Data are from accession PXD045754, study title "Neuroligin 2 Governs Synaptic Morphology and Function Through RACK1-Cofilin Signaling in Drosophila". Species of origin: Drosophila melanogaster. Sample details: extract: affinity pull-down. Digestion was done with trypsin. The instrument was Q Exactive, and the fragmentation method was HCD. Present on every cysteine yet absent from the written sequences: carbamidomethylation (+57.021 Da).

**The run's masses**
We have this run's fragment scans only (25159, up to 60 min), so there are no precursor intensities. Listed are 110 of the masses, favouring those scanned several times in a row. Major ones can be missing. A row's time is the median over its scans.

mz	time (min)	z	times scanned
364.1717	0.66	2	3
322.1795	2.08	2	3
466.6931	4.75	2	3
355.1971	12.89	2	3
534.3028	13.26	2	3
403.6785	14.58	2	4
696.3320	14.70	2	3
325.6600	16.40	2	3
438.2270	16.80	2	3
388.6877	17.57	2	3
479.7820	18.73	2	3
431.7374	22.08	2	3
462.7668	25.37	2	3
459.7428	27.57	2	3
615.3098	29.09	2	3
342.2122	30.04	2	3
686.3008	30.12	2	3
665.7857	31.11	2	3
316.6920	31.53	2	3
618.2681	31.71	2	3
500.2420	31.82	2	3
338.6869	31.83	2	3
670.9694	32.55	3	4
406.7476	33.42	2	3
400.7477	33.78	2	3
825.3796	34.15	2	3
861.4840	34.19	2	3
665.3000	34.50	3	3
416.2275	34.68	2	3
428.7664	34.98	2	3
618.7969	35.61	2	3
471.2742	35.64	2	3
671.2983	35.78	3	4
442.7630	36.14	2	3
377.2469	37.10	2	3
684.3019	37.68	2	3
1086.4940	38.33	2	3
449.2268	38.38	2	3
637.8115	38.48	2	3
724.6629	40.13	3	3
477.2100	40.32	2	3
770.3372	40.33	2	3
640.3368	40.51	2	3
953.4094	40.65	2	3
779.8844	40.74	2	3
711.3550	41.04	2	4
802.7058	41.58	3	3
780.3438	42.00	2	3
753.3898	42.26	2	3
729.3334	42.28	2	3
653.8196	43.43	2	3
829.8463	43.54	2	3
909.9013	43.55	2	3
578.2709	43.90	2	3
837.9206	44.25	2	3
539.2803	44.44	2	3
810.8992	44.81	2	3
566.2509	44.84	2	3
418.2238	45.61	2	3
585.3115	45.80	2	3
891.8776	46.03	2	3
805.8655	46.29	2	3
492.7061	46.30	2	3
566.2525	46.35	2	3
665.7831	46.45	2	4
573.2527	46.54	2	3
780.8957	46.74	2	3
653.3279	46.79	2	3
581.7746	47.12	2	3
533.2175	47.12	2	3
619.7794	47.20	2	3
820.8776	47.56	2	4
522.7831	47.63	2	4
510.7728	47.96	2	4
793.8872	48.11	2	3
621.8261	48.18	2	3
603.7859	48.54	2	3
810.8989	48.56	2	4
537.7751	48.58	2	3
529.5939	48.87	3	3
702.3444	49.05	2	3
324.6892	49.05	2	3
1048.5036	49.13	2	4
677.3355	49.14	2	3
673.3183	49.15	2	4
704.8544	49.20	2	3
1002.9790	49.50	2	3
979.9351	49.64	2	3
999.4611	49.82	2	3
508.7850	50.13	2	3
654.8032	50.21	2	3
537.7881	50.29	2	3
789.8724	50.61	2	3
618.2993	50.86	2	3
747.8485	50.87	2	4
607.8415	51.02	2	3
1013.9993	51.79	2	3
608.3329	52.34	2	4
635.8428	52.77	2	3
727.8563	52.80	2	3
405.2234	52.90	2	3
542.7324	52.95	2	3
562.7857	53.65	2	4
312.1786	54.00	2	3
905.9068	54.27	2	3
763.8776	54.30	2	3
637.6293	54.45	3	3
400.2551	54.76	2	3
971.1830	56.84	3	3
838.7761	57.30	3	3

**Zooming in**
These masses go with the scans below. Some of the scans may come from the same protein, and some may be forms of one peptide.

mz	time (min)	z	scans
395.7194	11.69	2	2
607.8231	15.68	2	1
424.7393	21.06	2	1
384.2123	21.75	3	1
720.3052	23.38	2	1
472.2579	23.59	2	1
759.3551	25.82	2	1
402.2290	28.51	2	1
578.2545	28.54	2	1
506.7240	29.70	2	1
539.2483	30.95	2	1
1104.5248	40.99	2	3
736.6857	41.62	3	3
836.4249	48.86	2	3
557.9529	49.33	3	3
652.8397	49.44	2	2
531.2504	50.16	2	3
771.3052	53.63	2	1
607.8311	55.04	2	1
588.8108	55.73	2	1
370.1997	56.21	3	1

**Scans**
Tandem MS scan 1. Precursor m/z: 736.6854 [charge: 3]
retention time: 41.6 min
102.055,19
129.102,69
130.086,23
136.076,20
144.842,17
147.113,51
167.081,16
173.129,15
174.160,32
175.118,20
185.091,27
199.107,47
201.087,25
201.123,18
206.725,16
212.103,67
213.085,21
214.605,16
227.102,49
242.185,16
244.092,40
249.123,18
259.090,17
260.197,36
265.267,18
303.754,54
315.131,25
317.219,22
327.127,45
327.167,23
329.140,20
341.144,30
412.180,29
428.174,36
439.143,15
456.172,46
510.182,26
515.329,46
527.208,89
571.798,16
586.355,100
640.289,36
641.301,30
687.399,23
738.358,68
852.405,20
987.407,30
Fragment assignments:
102.06,immonium E
129.10,y1-H2O
130.09,y1-NH3
147.11,y1
185.09,a2
213.09,b2
242.19,y2-H2O
260.20,y2
315.13,NEA internal
317.22,y3
327.13,b3
327.17,QTP internal
341.14,PNE internal
412.18,PNEA internal
428.17,a4
439.14,b4-NH3
456.17,b4
510.18,b5-NH3
527.21,b5
586.36,y6
640.29,b6
687.40,y7
Candidate peptides:
  DPNEAIPESNPNDQTPTAGLK	0.99

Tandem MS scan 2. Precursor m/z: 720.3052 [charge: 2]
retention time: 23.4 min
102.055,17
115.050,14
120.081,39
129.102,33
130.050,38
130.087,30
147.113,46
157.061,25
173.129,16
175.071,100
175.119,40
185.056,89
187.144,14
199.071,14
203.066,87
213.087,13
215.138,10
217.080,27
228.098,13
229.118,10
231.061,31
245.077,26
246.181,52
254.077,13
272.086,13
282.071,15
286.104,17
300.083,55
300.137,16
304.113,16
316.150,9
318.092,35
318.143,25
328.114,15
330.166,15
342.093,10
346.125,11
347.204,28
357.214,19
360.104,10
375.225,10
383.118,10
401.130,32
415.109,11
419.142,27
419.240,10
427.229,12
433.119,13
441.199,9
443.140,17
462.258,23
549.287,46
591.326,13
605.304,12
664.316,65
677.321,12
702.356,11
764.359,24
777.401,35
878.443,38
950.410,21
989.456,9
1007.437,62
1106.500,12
Fragment assignments:
102.06,immonium E
129.10,y1-H2O
130.09,y1-NH3
147.11,y1
175.07,a2
185.06,b2-H2O
187.14,TI-CO internal
203.07,b2
215.14,TI internal
229.12,ID internal
231.06,DD internal
245.08,DE internal
246.18,y2
286.10,SSE-H2O internal
300.08,b3-H2O
304.11,SSE internal
316.15,IDS internal
318.09,b3
328.11,DET-H2O internal
330.17,TID internal
342.09,DDE-H2O internal
346.13,DET internal
357.21,y3-H2O
360.10,DDE internal
375.23,y3
415.11,b4-H2O
419.14,DSSE internal
433.12,b4
462.26,y4
549.29,y5
664.32,y6
777.40,y7
878.44,y8
Candidate peptides:
  DSDDETIDSSEVK	0.99

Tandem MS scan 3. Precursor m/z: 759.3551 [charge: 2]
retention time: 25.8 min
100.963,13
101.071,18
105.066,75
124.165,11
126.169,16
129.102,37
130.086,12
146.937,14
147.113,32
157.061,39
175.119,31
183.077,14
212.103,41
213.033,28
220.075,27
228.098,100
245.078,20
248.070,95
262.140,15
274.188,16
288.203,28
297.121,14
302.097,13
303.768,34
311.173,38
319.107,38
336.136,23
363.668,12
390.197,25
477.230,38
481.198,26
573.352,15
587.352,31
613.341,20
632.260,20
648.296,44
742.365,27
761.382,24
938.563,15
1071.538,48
Fragment assignments:
101.07,immonium Q
129.10,y1-H2O
130.09,y1-NH3
147.11,y1
220.08,a2
248.07,b2
262.14,y2
311.17,PNV internal
319.11,b3
390.20,y4
477.23,y5
648.30,y7
761.38,y8
1071.54,y11
Candidate peptides:
  SCAQPNVLGNSGADK	0.99

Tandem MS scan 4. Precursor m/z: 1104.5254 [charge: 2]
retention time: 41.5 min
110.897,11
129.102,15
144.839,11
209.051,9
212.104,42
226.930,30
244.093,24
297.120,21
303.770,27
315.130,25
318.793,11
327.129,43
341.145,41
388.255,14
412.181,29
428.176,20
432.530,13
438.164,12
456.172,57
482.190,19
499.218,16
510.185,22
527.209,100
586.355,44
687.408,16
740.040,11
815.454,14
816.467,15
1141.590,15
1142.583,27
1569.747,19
The same neutral mass as scan 1, in a different charge state and at about the same time. The peaks in common include scan 1's b3, b4, b5, y6 and y7.
Fragment assignments:
129.10,y1-H2O
212.10,PN internal
244.09,NE internal
297.12,NEA-H2O internal
315.13,NEA internal
327.13,b3
341.15,PNE internal
388.26,y4
412.18,PNEA internal
428.18,a4
438.16,b4-H2O
456.17,b4
499.22,a5
510.19,b5-NH3
527.21,b5
586.36,y6
687.41,y7
815.45,y8
1141.59,y11
Candidate peptides:
  DPNEAIPESNPNDQTPTAGLK	0.90

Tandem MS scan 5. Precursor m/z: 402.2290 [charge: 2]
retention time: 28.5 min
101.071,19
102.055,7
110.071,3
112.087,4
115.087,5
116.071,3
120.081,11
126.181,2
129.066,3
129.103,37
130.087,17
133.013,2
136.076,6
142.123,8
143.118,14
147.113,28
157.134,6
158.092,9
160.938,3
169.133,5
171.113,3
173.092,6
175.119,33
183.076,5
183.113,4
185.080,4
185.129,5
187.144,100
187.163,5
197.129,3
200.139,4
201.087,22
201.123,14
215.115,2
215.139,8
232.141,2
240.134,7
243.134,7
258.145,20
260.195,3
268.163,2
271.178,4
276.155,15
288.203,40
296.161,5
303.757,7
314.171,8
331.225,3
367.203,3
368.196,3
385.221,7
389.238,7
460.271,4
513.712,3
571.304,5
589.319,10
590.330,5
Fragment assignments:
102.06,immonium E
129.10,y1-H2O
130.09,y1-NH3
147.11,y1
187.14,a2
197.13,b2-H2O
215.14,b2
258.15,y2-H2O
276.16,y2
296.16,IEA-H2O internal
314.17,IEA internal
389.24,y3
571.30,y5-H2O
589.32,y5
Candidate peptides:
  TIEALEK	0.99

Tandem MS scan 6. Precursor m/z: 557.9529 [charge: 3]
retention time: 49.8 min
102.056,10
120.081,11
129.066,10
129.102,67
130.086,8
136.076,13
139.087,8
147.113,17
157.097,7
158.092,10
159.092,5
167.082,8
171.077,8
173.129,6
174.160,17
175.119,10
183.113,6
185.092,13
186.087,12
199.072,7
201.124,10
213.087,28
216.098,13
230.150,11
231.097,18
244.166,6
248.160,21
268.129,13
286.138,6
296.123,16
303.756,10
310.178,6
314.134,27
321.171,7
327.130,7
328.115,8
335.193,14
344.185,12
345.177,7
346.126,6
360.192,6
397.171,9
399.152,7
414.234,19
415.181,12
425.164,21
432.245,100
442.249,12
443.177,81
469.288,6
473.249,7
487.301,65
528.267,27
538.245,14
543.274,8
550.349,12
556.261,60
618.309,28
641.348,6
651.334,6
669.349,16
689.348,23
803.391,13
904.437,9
Fragment assignments:
102.06,immonium E
129.07,AG internal
129.10,y1-H2O
130.09,y1-NH3
147.11,y1
158.09,NA-CO internal
173.13,VT-CO internal
183.11,VT-H2O internal
185.09,a2
186.09,NA internal
201.12,VT internal
213.09,b2
216.10,TN internal
230.15,y2-H2O
231.10,TE internal
248.16,y2
286.14,a3
296.12,b3-H2O
314.13,b3
328.12,DTE-H2O internal
335.19,y3
345.18,y7^2
346.13,DTE internal
414.23,y4-H2O
415.18,a4
425.16,b4-H2O
432.25,y4
443.18,b4
528.27,a5
543.27,y5-H2O
556.26,b5
618.31,y6
641.35,a6
651.33,b6-H2O
669.35,b6
689.35,y7
803.39,y8
904.44,y9
Candidate peptides:
  PDTEIIVTNAGEPSTK	0.99

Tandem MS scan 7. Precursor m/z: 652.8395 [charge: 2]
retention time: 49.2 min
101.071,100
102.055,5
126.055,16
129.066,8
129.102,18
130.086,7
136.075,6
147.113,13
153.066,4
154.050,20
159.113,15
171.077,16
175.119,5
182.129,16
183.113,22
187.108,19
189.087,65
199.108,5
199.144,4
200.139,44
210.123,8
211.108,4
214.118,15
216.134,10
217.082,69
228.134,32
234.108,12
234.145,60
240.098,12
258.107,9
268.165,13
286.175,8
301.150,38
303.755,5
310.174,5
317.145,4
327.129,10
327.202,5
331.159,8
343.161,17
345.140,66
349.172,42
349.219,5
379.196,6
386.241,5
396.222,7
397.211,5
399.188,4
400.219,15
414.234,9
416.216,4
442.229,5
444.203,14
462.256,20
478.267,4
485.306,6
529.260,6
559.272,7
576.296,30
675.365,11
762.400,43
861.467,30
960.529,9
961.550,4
Fragment assignments:
101.07,immonium Q
102.06,immonium E
129.10,y1-H2O
130.09,y1-NH3
147.11,y1
159.11,VS-CO internal
187.11,VS internal
189.09,a2
199.14,VV internal
200.14,QV-CO internal
214.12,VN internal
216.13,y2-H2O
217.08,b2
228.13,QV internal
234.15,y2
240.10,EQ-H2O internal
258.11,EQ internal
268.17,VVS-H2O internal
286.18,VVS internal
301.15,SVN internal
317.15,a3
327.13,b3-H2O
327.20,QVV internal
331.16,y3-H2O
343.16,NID internal
345.14,b3
349.17,y3
400.22,VSVN internal
414.23,QVVS internal
442.23,VNID internal
462.26,y4
559.27,y5-NH3
576.30,y5
675.37,y6
762.40,y7
861.47,y8
960.53,y9
Candidate peptides:
  SEQVVSVNIDSK	0.99

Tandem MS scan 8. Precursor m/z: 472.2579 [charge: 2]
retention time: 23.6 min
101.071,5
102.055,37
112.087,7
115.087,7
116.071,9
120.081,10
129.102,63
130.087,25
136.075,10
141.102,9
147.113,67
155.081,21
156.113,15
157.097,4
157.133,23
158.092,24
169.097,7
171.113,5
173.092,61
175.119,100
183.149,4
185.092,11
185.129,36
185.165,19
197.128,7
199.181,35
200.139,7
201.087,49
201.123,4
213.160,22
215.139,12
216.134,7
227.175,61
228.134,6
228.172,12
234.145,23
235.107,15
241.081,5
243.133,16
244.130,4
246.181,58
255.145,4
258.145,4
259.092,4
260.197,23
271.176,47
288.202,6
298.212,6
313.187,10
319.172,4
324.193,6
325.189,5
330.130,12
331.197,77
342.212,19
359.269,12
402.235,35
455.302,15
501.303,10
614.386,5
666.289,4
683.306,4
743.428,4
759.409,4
Fragment assignments:
102.06,immonium E
129.10,y1-H2O
130.09,y1-NH3
147.11,y1
173.09,a2
201.09,b2
216.13,y2-H2O
234.15,y2
313.19,y3-H2O
330.13,b3
331.20,y3
402.24,y4
501.30,y5
614.39,y6
743.43,y7
Candidate peptides:
  AEELVAPSK	0.99

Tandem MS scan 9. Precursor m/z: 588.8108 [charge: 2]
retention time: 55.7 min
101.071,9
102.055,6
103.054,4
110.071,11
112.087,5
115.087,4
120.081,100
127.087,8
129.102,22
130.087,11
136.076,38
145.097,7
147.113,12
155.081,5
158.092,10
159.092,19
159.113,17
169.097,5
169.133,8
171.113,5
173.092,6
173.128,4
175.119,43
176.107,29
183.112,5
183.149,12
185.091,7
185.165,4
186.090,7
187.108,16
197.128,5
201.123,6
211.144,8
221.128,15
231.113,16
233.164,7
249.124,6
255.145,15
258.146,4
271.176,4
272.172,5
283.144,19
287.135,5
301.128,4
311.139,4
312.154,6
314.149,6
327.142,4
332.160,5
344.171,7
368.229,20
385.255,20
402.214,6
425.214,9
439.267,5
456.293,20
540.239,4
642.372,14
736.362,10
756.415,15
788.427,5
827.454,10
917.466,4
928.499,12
Fragment assignments:
112.09,immonium R-NH3
120.08,immonium F
145.10,TA-CO internal
155.08,TA-H2O internal
158.09,y1-NH3
159.09,immonium W
169.10,AP internal
173.09,TA internal
175.12,y1
183.15,PI-CO internal
211.14,PI internal
221.13,a2
231.11,b2-H2O
249.12,b2
271.18,y2-NH3
287.14,TAN internal
301.13,NW internal
332.16,b3-H2O
368.23,y3-NH3
385.26,y3
439.27,y4-NH3
456.29,y4
642.37,y5
756.42,y6
827.45,y7
928.50,y8
Candidate peptides:
  FTTANWAPIR	0.99

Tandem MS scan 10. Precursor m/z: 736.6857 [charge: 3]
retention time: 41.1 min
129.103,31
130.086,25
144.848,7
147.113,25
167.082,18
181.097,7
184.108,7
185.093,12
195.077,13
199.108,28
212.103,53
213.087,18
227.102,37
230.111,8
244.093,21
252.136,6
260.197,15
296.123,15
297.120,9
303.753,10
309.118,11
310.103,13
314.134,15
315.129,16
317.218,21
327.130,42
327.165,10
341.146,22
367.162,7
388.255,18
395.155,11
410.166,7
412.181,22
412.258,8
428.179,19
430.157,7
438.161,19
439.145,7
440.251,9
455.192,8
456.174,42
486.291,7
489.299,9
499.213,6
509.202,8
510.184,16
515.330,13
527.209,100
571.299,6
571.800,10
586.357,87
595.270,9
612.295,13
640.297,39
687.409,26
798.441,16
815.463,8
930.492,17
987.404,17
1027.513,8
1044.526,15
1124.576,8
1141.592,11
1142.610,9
Same precursor as scan 1. Shared peaks include that scan's b4, b5, b6, y1, y2, y3, y6 and y7.
Fragment assignments:
129.10,y1-H2O
130.09,y1-NH3
147.11,y1
181.10,TP-H2O internal
184.11,PN-CO internal
185.09,a2
195.08,b2-H2O
199.11,TP internal
212.10,PN internal
213.09,b2
227.10,PE internal
230.11,QT internal
244.09,NE internal
260.20,y2
296.12,PES-H2O internal
297.12,NEA-H2O internal
309.12,b3-H2O
310.10,b3-NH3
314.13,PES internal
315.13,NEA internal
317.22,y3
327.13,b3
327.17,QTP internal
341.15,PNE internal
388.26,y4
412.18,PNEA internal
428.18,a4
438.16,b4-H2O
439.15,b4-NH3
440.25,PTAGL internal
455.19,PNDQ internal
456.17,b4
489.30,y5
499.21,a5
509.20,b5-H2O
510.18,b5-NH3
527.21,b5
571.30,y11^2
586.36,y6
640.30,b6
687.41,y7
798.44,y8-NH3
815.46,y8
930.49,y9
1027.51,y10-NH3
1044.53,y10
1141.59,y11
Candidate peptides:
  DPNEAIPESNPNDQTPTAGLK	0.99

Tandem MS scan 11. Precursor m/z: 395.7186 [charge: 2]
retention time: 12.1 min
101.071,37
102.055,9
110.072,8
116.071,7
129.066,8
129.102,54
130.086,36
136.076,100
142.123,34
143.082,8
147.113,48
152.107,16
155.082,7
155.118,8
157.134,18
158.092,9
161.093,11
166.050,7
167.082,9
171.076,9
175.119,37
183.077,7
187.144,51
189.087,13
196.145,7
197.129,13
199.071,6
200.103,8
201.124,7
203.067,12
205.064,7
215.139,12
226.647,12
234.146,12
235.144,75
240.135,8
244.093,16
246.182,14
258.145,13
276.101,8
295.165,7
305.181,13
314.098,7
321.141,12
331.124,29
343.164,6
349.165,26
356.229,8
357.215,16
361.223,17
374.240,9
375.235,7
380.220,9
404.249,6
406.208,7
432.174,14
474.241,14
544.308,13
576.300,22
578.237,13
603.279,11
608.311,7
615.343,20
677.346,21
Fragment assignments:
101.07,immonium Q
129.10,y1-H2O
130.09,y1-NH3
147.11,y1
187.14,a2
197.13,b2-H2O
215.14,b2
246.18,y2
331.12,SDQ internal
343.16,DQV internal
356.23,y3-H2O
357.22,y3-NH3
374.24,y3
432.17,TSDQ internal
576.30,y5
677.35,y6
Candidate peptides:
  LTSDQVK	0.98

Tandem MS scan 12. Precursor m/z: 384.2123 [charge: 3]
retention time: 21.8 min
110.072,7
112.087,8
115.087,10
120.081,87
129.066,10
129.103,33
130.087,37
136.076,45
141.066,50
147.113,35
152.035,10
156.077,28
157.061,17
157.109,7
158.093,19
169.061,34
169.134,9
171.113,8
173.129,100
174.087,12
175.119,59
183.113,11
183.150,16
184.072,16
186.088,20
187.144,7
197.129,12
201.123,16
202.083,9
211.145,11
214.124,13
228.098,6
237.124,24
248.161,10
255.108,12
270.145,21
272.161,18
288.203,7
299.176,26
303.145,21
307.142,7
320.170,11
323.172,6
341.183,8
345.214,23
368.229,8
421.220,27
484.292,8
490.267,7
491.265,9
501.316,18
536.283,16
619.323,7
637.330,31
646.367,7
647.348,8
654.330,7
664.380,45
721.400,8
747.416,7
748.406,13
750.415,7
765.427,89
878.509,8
Fragment assignments:
112.09,immonium R-NH3
129.10,y1-H2O
130.09,y1-NH3
136.08,immonium Y
147.11,y1
158.09,a2
169.06,b2-NH3
186.09,b2
248.16,y2
255.11,b3-H2O
345.21,y3
421.22,TYR internal
484.29,y4-NH3
501.32,y4
646.37,y5-H2O
647.35,y5-NH3
664.38,y5
747.42,y6-H2O
748.41,y6-NH3
765.43,y6
878.51,y7
Candidate peptides:
  ANSLTYRPTK	0.99

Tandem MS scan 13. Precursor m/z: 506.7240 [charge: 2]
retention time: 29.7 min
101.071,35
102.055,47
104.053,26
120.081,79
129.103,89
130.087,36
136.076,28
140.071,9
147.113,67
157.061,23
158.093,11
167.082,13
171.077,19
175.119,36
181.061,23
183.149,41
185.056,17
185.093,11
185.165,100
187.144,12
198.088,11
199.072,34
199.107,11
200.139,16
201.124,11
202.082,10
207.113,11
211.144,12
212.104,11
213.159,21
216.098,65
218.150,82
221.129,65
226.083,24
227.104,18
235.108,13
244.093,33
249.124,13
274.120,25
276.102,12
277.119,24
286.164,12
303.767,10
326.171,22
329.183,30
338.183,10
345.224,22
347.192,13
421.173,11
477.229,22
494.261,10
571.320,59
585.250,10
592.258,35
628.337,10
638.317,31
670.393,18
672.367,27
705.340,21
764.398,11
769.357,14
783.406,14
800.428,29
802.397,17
Fragment assignments:
102.06,immonium E
104.05,immonium M
120.08,immonium F
129.10,y1-H2O
130.09,y1-NH3
147.11,y1
200.14,y2-H2O
201.12,y2-NH3
216.10,a2
218.15,y2
226.08,b2-H2O
244.09,b2
276.10,MGS internal
329.18,y3-H2O
347.19,y3
421.17,GSFE internal
494.26,y4
638.32,y6
769.36,y7
Candidate peptides:
  NEMGSFEAK	0.99
Probably co-isolated: VLQTPEVAR, 2+, precursor 506.79. Ions: y1 175.12, b2 213.16, y3 345.22, y5 571.32, y6 672.37, y7 800.43

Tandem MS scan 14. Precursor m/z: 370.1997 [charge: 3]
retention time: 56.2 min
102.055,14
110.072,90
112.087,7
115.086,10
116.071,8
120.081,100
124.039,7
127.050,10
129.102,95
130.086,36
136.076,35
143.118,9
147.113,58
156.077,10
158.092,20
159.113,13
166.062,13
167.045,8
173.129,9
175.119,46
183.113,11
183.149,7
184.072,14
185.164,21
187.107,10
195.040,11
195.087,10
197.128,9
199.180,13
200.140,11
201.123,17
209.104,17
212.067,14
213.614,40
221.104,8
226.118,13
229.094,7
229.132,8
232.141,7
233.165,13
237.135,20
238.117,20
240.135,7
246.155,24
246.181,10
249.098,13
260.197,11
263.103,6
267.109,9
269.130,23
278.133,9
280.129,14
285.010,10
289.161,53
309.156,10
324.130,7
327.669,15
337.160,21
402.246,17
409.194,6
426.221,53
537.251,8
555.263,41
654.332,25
Fragment assignments:
102.06,immonium E
110.07,immonium H
112.09,immonium R-NH3
158.09,y1-NH3
175.12,y1
212.07,b2-NH3
213.61,y4^2
229.09,b2
232.14,y2
269.13,y5-H2O^2
278.13,y5^2
289.16,y3
324.13,EHG internal
327.67,y6^2
409.19,y4-NH3
426.22,y4
537.25,y5-H2O
555.26,y5
654.33,y6
Candidate peptides:
  NNLLVEHGGR	0.99

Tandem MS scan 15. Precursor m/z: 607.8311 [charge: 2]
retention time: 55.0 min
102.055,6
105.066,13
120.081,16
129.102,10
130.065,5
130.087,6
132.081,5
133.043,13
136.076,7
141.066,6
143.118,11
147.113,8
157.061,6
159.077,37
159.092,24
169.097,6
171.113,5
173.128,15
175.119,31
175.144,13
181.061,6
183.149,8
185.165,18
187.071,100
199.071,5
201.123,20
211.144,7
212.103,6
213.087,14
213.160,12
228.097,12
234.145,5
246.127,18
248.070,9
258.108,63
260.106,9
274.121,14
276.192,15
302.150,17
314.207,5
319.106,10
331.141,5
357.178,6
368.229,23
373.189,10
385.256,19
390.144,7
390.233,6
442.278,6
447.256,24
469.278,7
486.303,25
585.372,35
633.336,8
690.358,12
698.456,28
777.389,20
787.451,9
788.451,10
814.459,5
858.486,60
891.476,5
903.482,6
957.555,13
Fragment assignments:
133.04,immonium C(cam)
143.12,AV-CO internal
159.08,a2
171.11,AV internal
173.13,VT-CO internal
175.12,y1
183.15,PL-CO internal
185.17,LV-CO internal
187.07,b2
201.12,VT internal
211.14,PL internal
213.16,LV internal
246.13,CL-CO internal
258.11,b3
260.11,VC internal
274.12,CL internal
314.21,LVT internal
331.14,AVC internal
357.18,b4
368.23,y3-NH3
373.19,VCL internal
385.26,y3
469.28,y4-NH3
486.30,y4
585.37,y5
698.46,y6
858.49,y7
957.56,y8
Candidate peptides:
  DAAVCLVTPLR	0.99

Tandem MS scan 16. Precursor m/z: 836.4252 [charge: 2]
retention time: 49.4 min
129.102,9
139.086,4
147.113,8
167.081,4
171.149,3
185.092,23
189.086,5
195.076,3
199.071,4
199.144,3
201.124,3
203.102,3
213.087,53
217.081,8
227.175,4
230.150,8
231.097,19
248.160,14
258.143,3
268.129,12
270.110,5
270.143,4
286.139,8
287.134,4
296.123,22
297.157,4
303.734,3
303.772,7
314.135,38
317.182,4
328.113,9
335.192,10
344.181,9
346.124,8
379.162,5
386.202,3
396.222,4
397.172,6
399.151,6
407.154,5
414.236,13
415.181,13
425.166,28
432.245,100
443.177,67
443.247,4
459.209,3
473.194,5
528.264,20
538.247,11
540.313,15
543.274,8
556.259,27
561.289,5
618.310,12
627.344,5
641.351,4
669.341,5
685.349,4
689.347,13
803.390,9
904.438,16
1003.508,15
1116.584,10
Same neutral mass as scan 6, in a different charge state and at about the same time. The peaks in common include that scan's y1, y2, y3, y4, y6, y7, y8 and y9.
Fragment assignments:
129.10,y1-H2O
147.11,y1
185.09,a2
189.09,ST internal
195.08,b2-H2O
199.07,DT-H2O internal
201.12,VT internal
203.10,TE-CO internal
213.09,b2
217.08,DT internal
227.18,II internal
230.15,y2-H2O
231.10,TE internal
248.16,y2
286.14,a3
287.13,TNA internal
296.12,b3-H2O
314.14,b3
317.18,y3-H2O
328.11,DTE-H2O internal
335.19,y3
344.18,TEI internal
346.12,DTE internal
386.20,VTNA internal
414.24,y4-H2O
415.18,a4
425.17,b4-H2O
432.25,y4
443.18,b4
459.21,DTEI internal
528.26,a5
538.25,b5-H2O
543.27,y5-H2O
556.26,b5
561.29,y5
618.31,y6
641.35,a6
669.34,b6
689.35,y7
803.39,y8
904.44,y9
1003.51,y10
1116.58,y11
Candidate peptides:
  PDTEIIVTNAGEPSTK	0.99

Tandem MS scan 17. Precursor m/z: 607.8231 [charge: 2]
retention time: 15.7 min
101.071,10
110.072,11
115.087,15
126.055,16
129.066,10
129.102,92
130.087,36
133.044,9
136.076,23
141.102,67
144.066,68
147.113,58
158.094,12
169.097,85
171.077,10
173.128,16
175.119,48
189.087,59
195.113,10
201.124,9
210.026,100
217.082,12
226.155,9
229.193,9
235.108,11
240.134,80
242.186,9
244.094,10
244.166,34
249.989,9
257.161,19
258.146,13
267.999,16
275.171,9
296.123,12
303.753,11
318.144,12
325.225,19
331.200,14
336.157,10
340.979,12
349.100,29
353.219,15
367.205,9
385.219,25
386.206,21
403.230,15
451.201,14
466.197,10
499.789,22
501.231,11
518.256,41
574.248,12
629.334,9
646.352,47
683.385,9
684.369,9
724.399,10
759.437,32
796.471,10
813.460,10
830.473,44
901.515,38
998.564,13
Fragment assignments:
101.07,immonium Q
129.10,y1-H2O
130.09,y1-NH3
147.11,y1
189.09,a2
217.08,b2
240.13,PAA internal
257.16,y2-H2O
258.15,y2-NH3
275.17,y2
296.12,b3-H2O
353.22,PAAL internal
385.22,y3-H2O
386.21,y3-NH3
403.23,y3
499.79,y9^2
501.23,y4-NH3
518.26,y4
646.35,y5
759.44,y6
830.47,y7
901.52,y8
998.56,y9
Candidate peptides:
  DTPAALKDQQK	0.99

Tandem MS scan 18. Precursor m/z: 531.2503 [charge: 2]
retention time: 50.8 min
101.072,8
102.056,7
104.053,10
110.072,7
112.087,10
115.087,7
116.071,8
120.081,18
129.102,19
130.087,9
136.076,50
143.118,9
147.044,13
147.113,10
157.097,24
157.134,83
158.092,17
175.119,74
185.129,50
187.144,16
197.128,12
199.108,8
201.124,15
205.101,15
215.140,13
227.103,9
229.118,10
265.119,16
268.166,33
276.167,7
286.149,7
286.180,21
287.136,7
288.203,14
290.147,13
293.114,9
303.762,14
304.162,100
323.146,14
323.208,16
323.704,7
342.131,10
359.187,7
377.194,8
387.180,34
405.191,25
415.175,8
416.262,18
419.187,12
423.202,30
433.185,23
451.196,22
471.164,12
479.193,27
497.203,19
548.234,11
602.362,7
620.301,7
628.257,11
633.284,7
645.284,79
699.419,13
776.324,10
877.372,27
Fragment assignments:
102.06,immonium E
104.05,immonium M
112.09,immonium R-NH3
157.13,a2
158.09,y1-NH3
175.12,y1
185.13,b2
187.14,LT-CO internal
197.13,LT-H2O internal
199.11,PE-CO internal
215.14,LT internal
227.10,PE internal
268.17,b3-H2O
286.15,y2-H2O
286.18,b3
287.14,y2-NH3
304.16,y2
323.15,y5^2
342.13,PED internal
419.19,y3
548.23,y4
628.26,y5-NH3
645.28,y5
776.32,y6
877.37,y7
Candidate peptides:
  ALTMPEDER	0.99

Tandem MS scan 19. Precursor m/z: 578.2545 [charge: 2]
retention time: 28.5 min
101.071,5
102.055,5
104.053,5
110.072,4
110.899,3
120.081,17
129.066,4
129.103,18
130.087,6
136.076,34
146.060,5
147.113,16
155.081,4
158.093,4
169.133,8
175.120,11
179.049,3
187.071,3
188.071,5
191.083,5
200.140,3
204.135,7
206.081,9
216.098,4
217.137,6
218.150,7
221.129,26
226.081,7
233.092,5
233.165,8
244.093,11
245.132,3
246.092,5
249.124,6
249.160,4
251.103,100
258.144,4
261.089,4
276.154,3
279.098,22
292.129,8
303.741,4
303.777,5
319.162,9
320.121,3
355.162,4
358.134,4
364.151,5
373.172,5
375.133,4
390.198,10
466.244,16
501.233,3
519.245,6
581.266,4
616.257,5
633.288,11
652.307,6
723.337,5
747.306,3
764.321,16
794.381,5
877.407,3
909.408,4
Fragment assignments:
102.06,immonium E
104.05,immonium M
129.10,y1-H2O
130.09,y1-NH3
136.08,immonium Y
147.11,y1
216.10,NE-CO internal
217.14,IM-CO internal
226.08,NE-H2O internal
244.09,NE internal
245.13,IM internal
246.09,MN internal
251.10,a2
258.14,y2-H2O
261.09,b2-H2O
276.15,y2
279.10,b2
358.13,NEN internal
373.17,y3-NH3
375.13,MNE internal
390.20,y3
501.23,y4-H2O
519.25,y4
616.26,y5-NH3
633.29,y5
747.31,y6-NH3
764.32,y6
877.41,y7
Candidate peptides:
  DYIMNENEK	0.99

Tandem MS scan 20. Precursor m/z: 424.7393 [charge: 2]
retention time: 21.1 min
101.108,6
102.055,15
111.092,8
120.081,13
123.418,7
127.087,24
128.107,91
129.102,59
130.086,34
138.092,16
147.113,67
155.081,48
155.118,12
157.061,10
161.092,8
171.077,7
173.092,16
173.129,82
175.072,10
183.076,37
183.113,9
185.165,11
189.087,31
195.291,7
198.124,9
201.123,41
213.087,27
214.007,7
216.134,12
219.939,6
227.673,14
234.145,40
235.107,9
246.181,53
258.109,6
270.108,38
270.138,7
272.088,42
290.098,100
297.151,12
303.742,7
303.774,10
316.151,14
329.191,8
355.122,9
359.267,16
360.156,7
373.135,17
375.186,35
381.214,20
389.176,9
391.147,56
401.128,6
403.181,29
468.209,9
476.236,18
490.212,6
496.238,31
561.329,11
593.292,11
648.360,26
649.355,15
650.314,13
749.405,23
Fragment assignments:
101.11,immonium K
129.10,y1-H2O
130.09,y1-NH3
147.11,y1
173.13,a2
183.11,b2-H2O
201.12,b2
246.18,y2
272.09,SSD-H2O internal
290.10,SSD internal
316.15,SDI internal
359.27,y3
375.19,b4
391.15,TSSD internal
403.18,SSDI internal
490.21,b5
561.33,y5
648.36,y6
749.41,y7
Candidate peptides:
  VTSSDIVK	0.99

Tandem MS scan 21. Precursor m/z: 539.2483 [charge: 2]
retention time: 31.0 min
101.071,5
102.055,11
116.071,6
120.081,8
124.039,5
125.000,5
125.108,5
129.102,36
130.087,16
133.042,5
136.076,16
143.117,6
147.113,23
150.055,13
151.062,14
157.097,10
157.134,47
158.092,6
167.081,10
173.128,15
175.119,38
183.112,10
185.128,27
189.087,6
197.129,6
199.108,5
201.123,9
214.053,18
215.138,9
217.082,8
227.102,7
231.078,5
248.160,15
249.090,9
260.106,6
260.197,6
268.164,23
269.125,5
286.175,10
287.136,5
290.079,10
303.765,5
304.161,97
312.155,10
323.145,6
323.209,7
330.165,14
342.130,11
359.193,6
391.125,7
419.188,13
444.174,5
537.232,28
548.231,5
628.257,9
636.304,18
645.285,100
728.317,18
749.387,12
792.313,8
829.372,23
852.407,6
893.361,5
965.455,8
Relative to scan 18, the neutral mass is about 16.00 Da heavier. The peaks in common include that scan's b2, b3, y1, y2, y3, y4, y5 and y5^2. Shifted by that mass: that scan's y6 to 792.31, y7 to 893.36.
Fragment assignments:
102.06,immonium E
157.13,a2
158.09,y1-NH3
175.12,y1
185.13,b2
197.13,LT-H2O internal
199.11,PE-CO internal
215.14,LT internal
227.10,PE internal
231.08,TM(+15.99)-H2O internal
249.09,TM(+15.99) internal
268.16,b3-H2O
286.18,b3
287.14,y2-NH3
304.16,y2
323.15,y5^2
342.13,PED internal
419.19,y3
548.23,y4
628.26,y5-NH3
645.29,y5
728.32,y6-CH4SO
792.31,y6
829.37,y7-CH4SO
893.36,y7
Candidate peptides:
  ALTM(+15.99)PEDER	0.99

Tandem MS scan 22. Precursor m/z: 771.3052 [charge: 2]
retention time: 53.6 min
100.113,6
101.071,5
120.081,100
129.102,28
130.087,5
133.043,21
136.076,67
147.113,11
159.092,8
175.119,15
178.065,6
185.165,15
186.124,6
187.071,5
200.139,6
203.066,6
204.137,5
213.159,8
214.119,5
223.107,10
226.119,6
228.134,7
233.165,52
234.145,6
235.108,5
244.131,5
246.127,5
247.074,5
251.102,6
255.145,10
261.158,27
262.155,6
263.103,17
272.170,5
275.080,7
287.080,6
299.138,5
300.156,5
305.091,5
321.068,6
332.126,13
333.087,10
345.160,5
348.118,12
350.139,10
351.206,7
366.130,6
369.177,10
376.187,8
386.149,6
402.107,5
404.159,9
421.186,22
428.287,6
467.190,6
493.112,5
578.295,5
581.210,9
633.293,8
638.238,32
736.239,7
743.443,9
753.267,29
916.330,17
Fragment assignments:
120.08,immonium F
129.10,y1-H2O
130.09,y1-NH3
133.04,immonium C(cam)
136.08,immonium Y
147.11,y1
203.07,DS internal
223.11,SY-CO internal
233.17,a2
235.11,FD-CO internal
244.13,y2-NH3
251.10,SY internal
261.16,b2
263.10,FD internal
275.08,CN internal
321.07,CC internal
333.09,N(+0.98)GC internal
348.12,DSY-H2O internal
366.13,DSY internal
376.19,b3
404.16,y3-NH3
421.19,y3
581.21,y4
638.24,y5
736.24,y6-NH3
753.27,y6
916.33,y7
Candidate peptides:
  IFDSYYN(+0.98)GCCNK	0.99

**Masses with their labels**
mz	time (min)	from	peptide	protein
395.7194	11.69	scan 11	LTSDQVK	CG13096
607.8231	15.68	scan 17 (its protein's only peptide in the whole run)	DTPAALKDQQK	Tpp (rests on one peptide)
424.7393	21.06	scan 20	VTSSDIVK	Tps1
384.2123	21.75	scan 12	ANSLTYRPTK	Tps1
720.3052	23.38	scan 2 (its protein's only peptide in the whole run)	DSDDETIDSSEVK	snu (rests on one peptide)
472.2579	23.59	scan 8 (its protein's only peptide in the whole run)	AEELVAPSK	CHK kinase-like domain-containing protein (Q59DY3) (rests on one peptide)
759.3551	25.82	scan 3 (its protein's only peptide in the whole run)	SCAQPNVLGNSGADK	GEO08105p1 (Q8MKJ5) (rests on one peptide)
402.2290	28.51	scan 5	TIEALEK	Tps1
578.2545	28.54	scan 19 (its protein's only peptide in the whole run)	DYIMNENEK	Pk92B-RC (rests on one peptide)
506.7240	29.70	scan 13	NEMGSFEAK	CG13096
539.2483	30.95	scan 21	ALTM(+15.99)PEDER	Tps1
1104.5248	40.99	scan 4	DPNEAIPESNPNDQTPTAGLK	Tps1
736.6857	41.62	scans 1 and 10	DPNEAIPESNPNDQTPTAGLK	Tps1
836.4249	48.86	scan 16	PDTEIIVTNAGEPSTK	Tps1
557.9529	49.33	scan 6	PDTEIIVTNAGEPSTK	Tps1
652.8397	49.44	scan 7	SEQVVSVNIDSK	Tps1
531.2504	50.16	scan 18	ALTMPEDER	Tps1
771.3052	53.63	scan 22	IFDSYYN(+0.98)GCCNK	Tps1
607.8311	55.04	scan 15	DAAVCLVTPLR	Tps1
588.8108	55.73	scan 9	FTTANWAPIR	Tps1
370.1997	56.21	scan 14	NNLLVEHGGR	Tps1

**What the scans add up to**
- Scans 1, 4, 5, 6, 7, 9, 10, 12, 14, 15, 16, 18, 20, 21 and 22: 11 peptides of BcDNA.GH08860 (Tps1, Q9Y119). These scans cover residues 2-17, 74-118, 152-158, 259-268, 370-379, 396-406, 461-469, 741-748 and 779-788 of its 809 residues.
- Scans 11 and 13: 2 peptides of Ribosomal L1 domain-containing protein CG13096 (CG13096, Q9VLK2). These scans cover residues 380-388 and 557-563 of its 681 residues.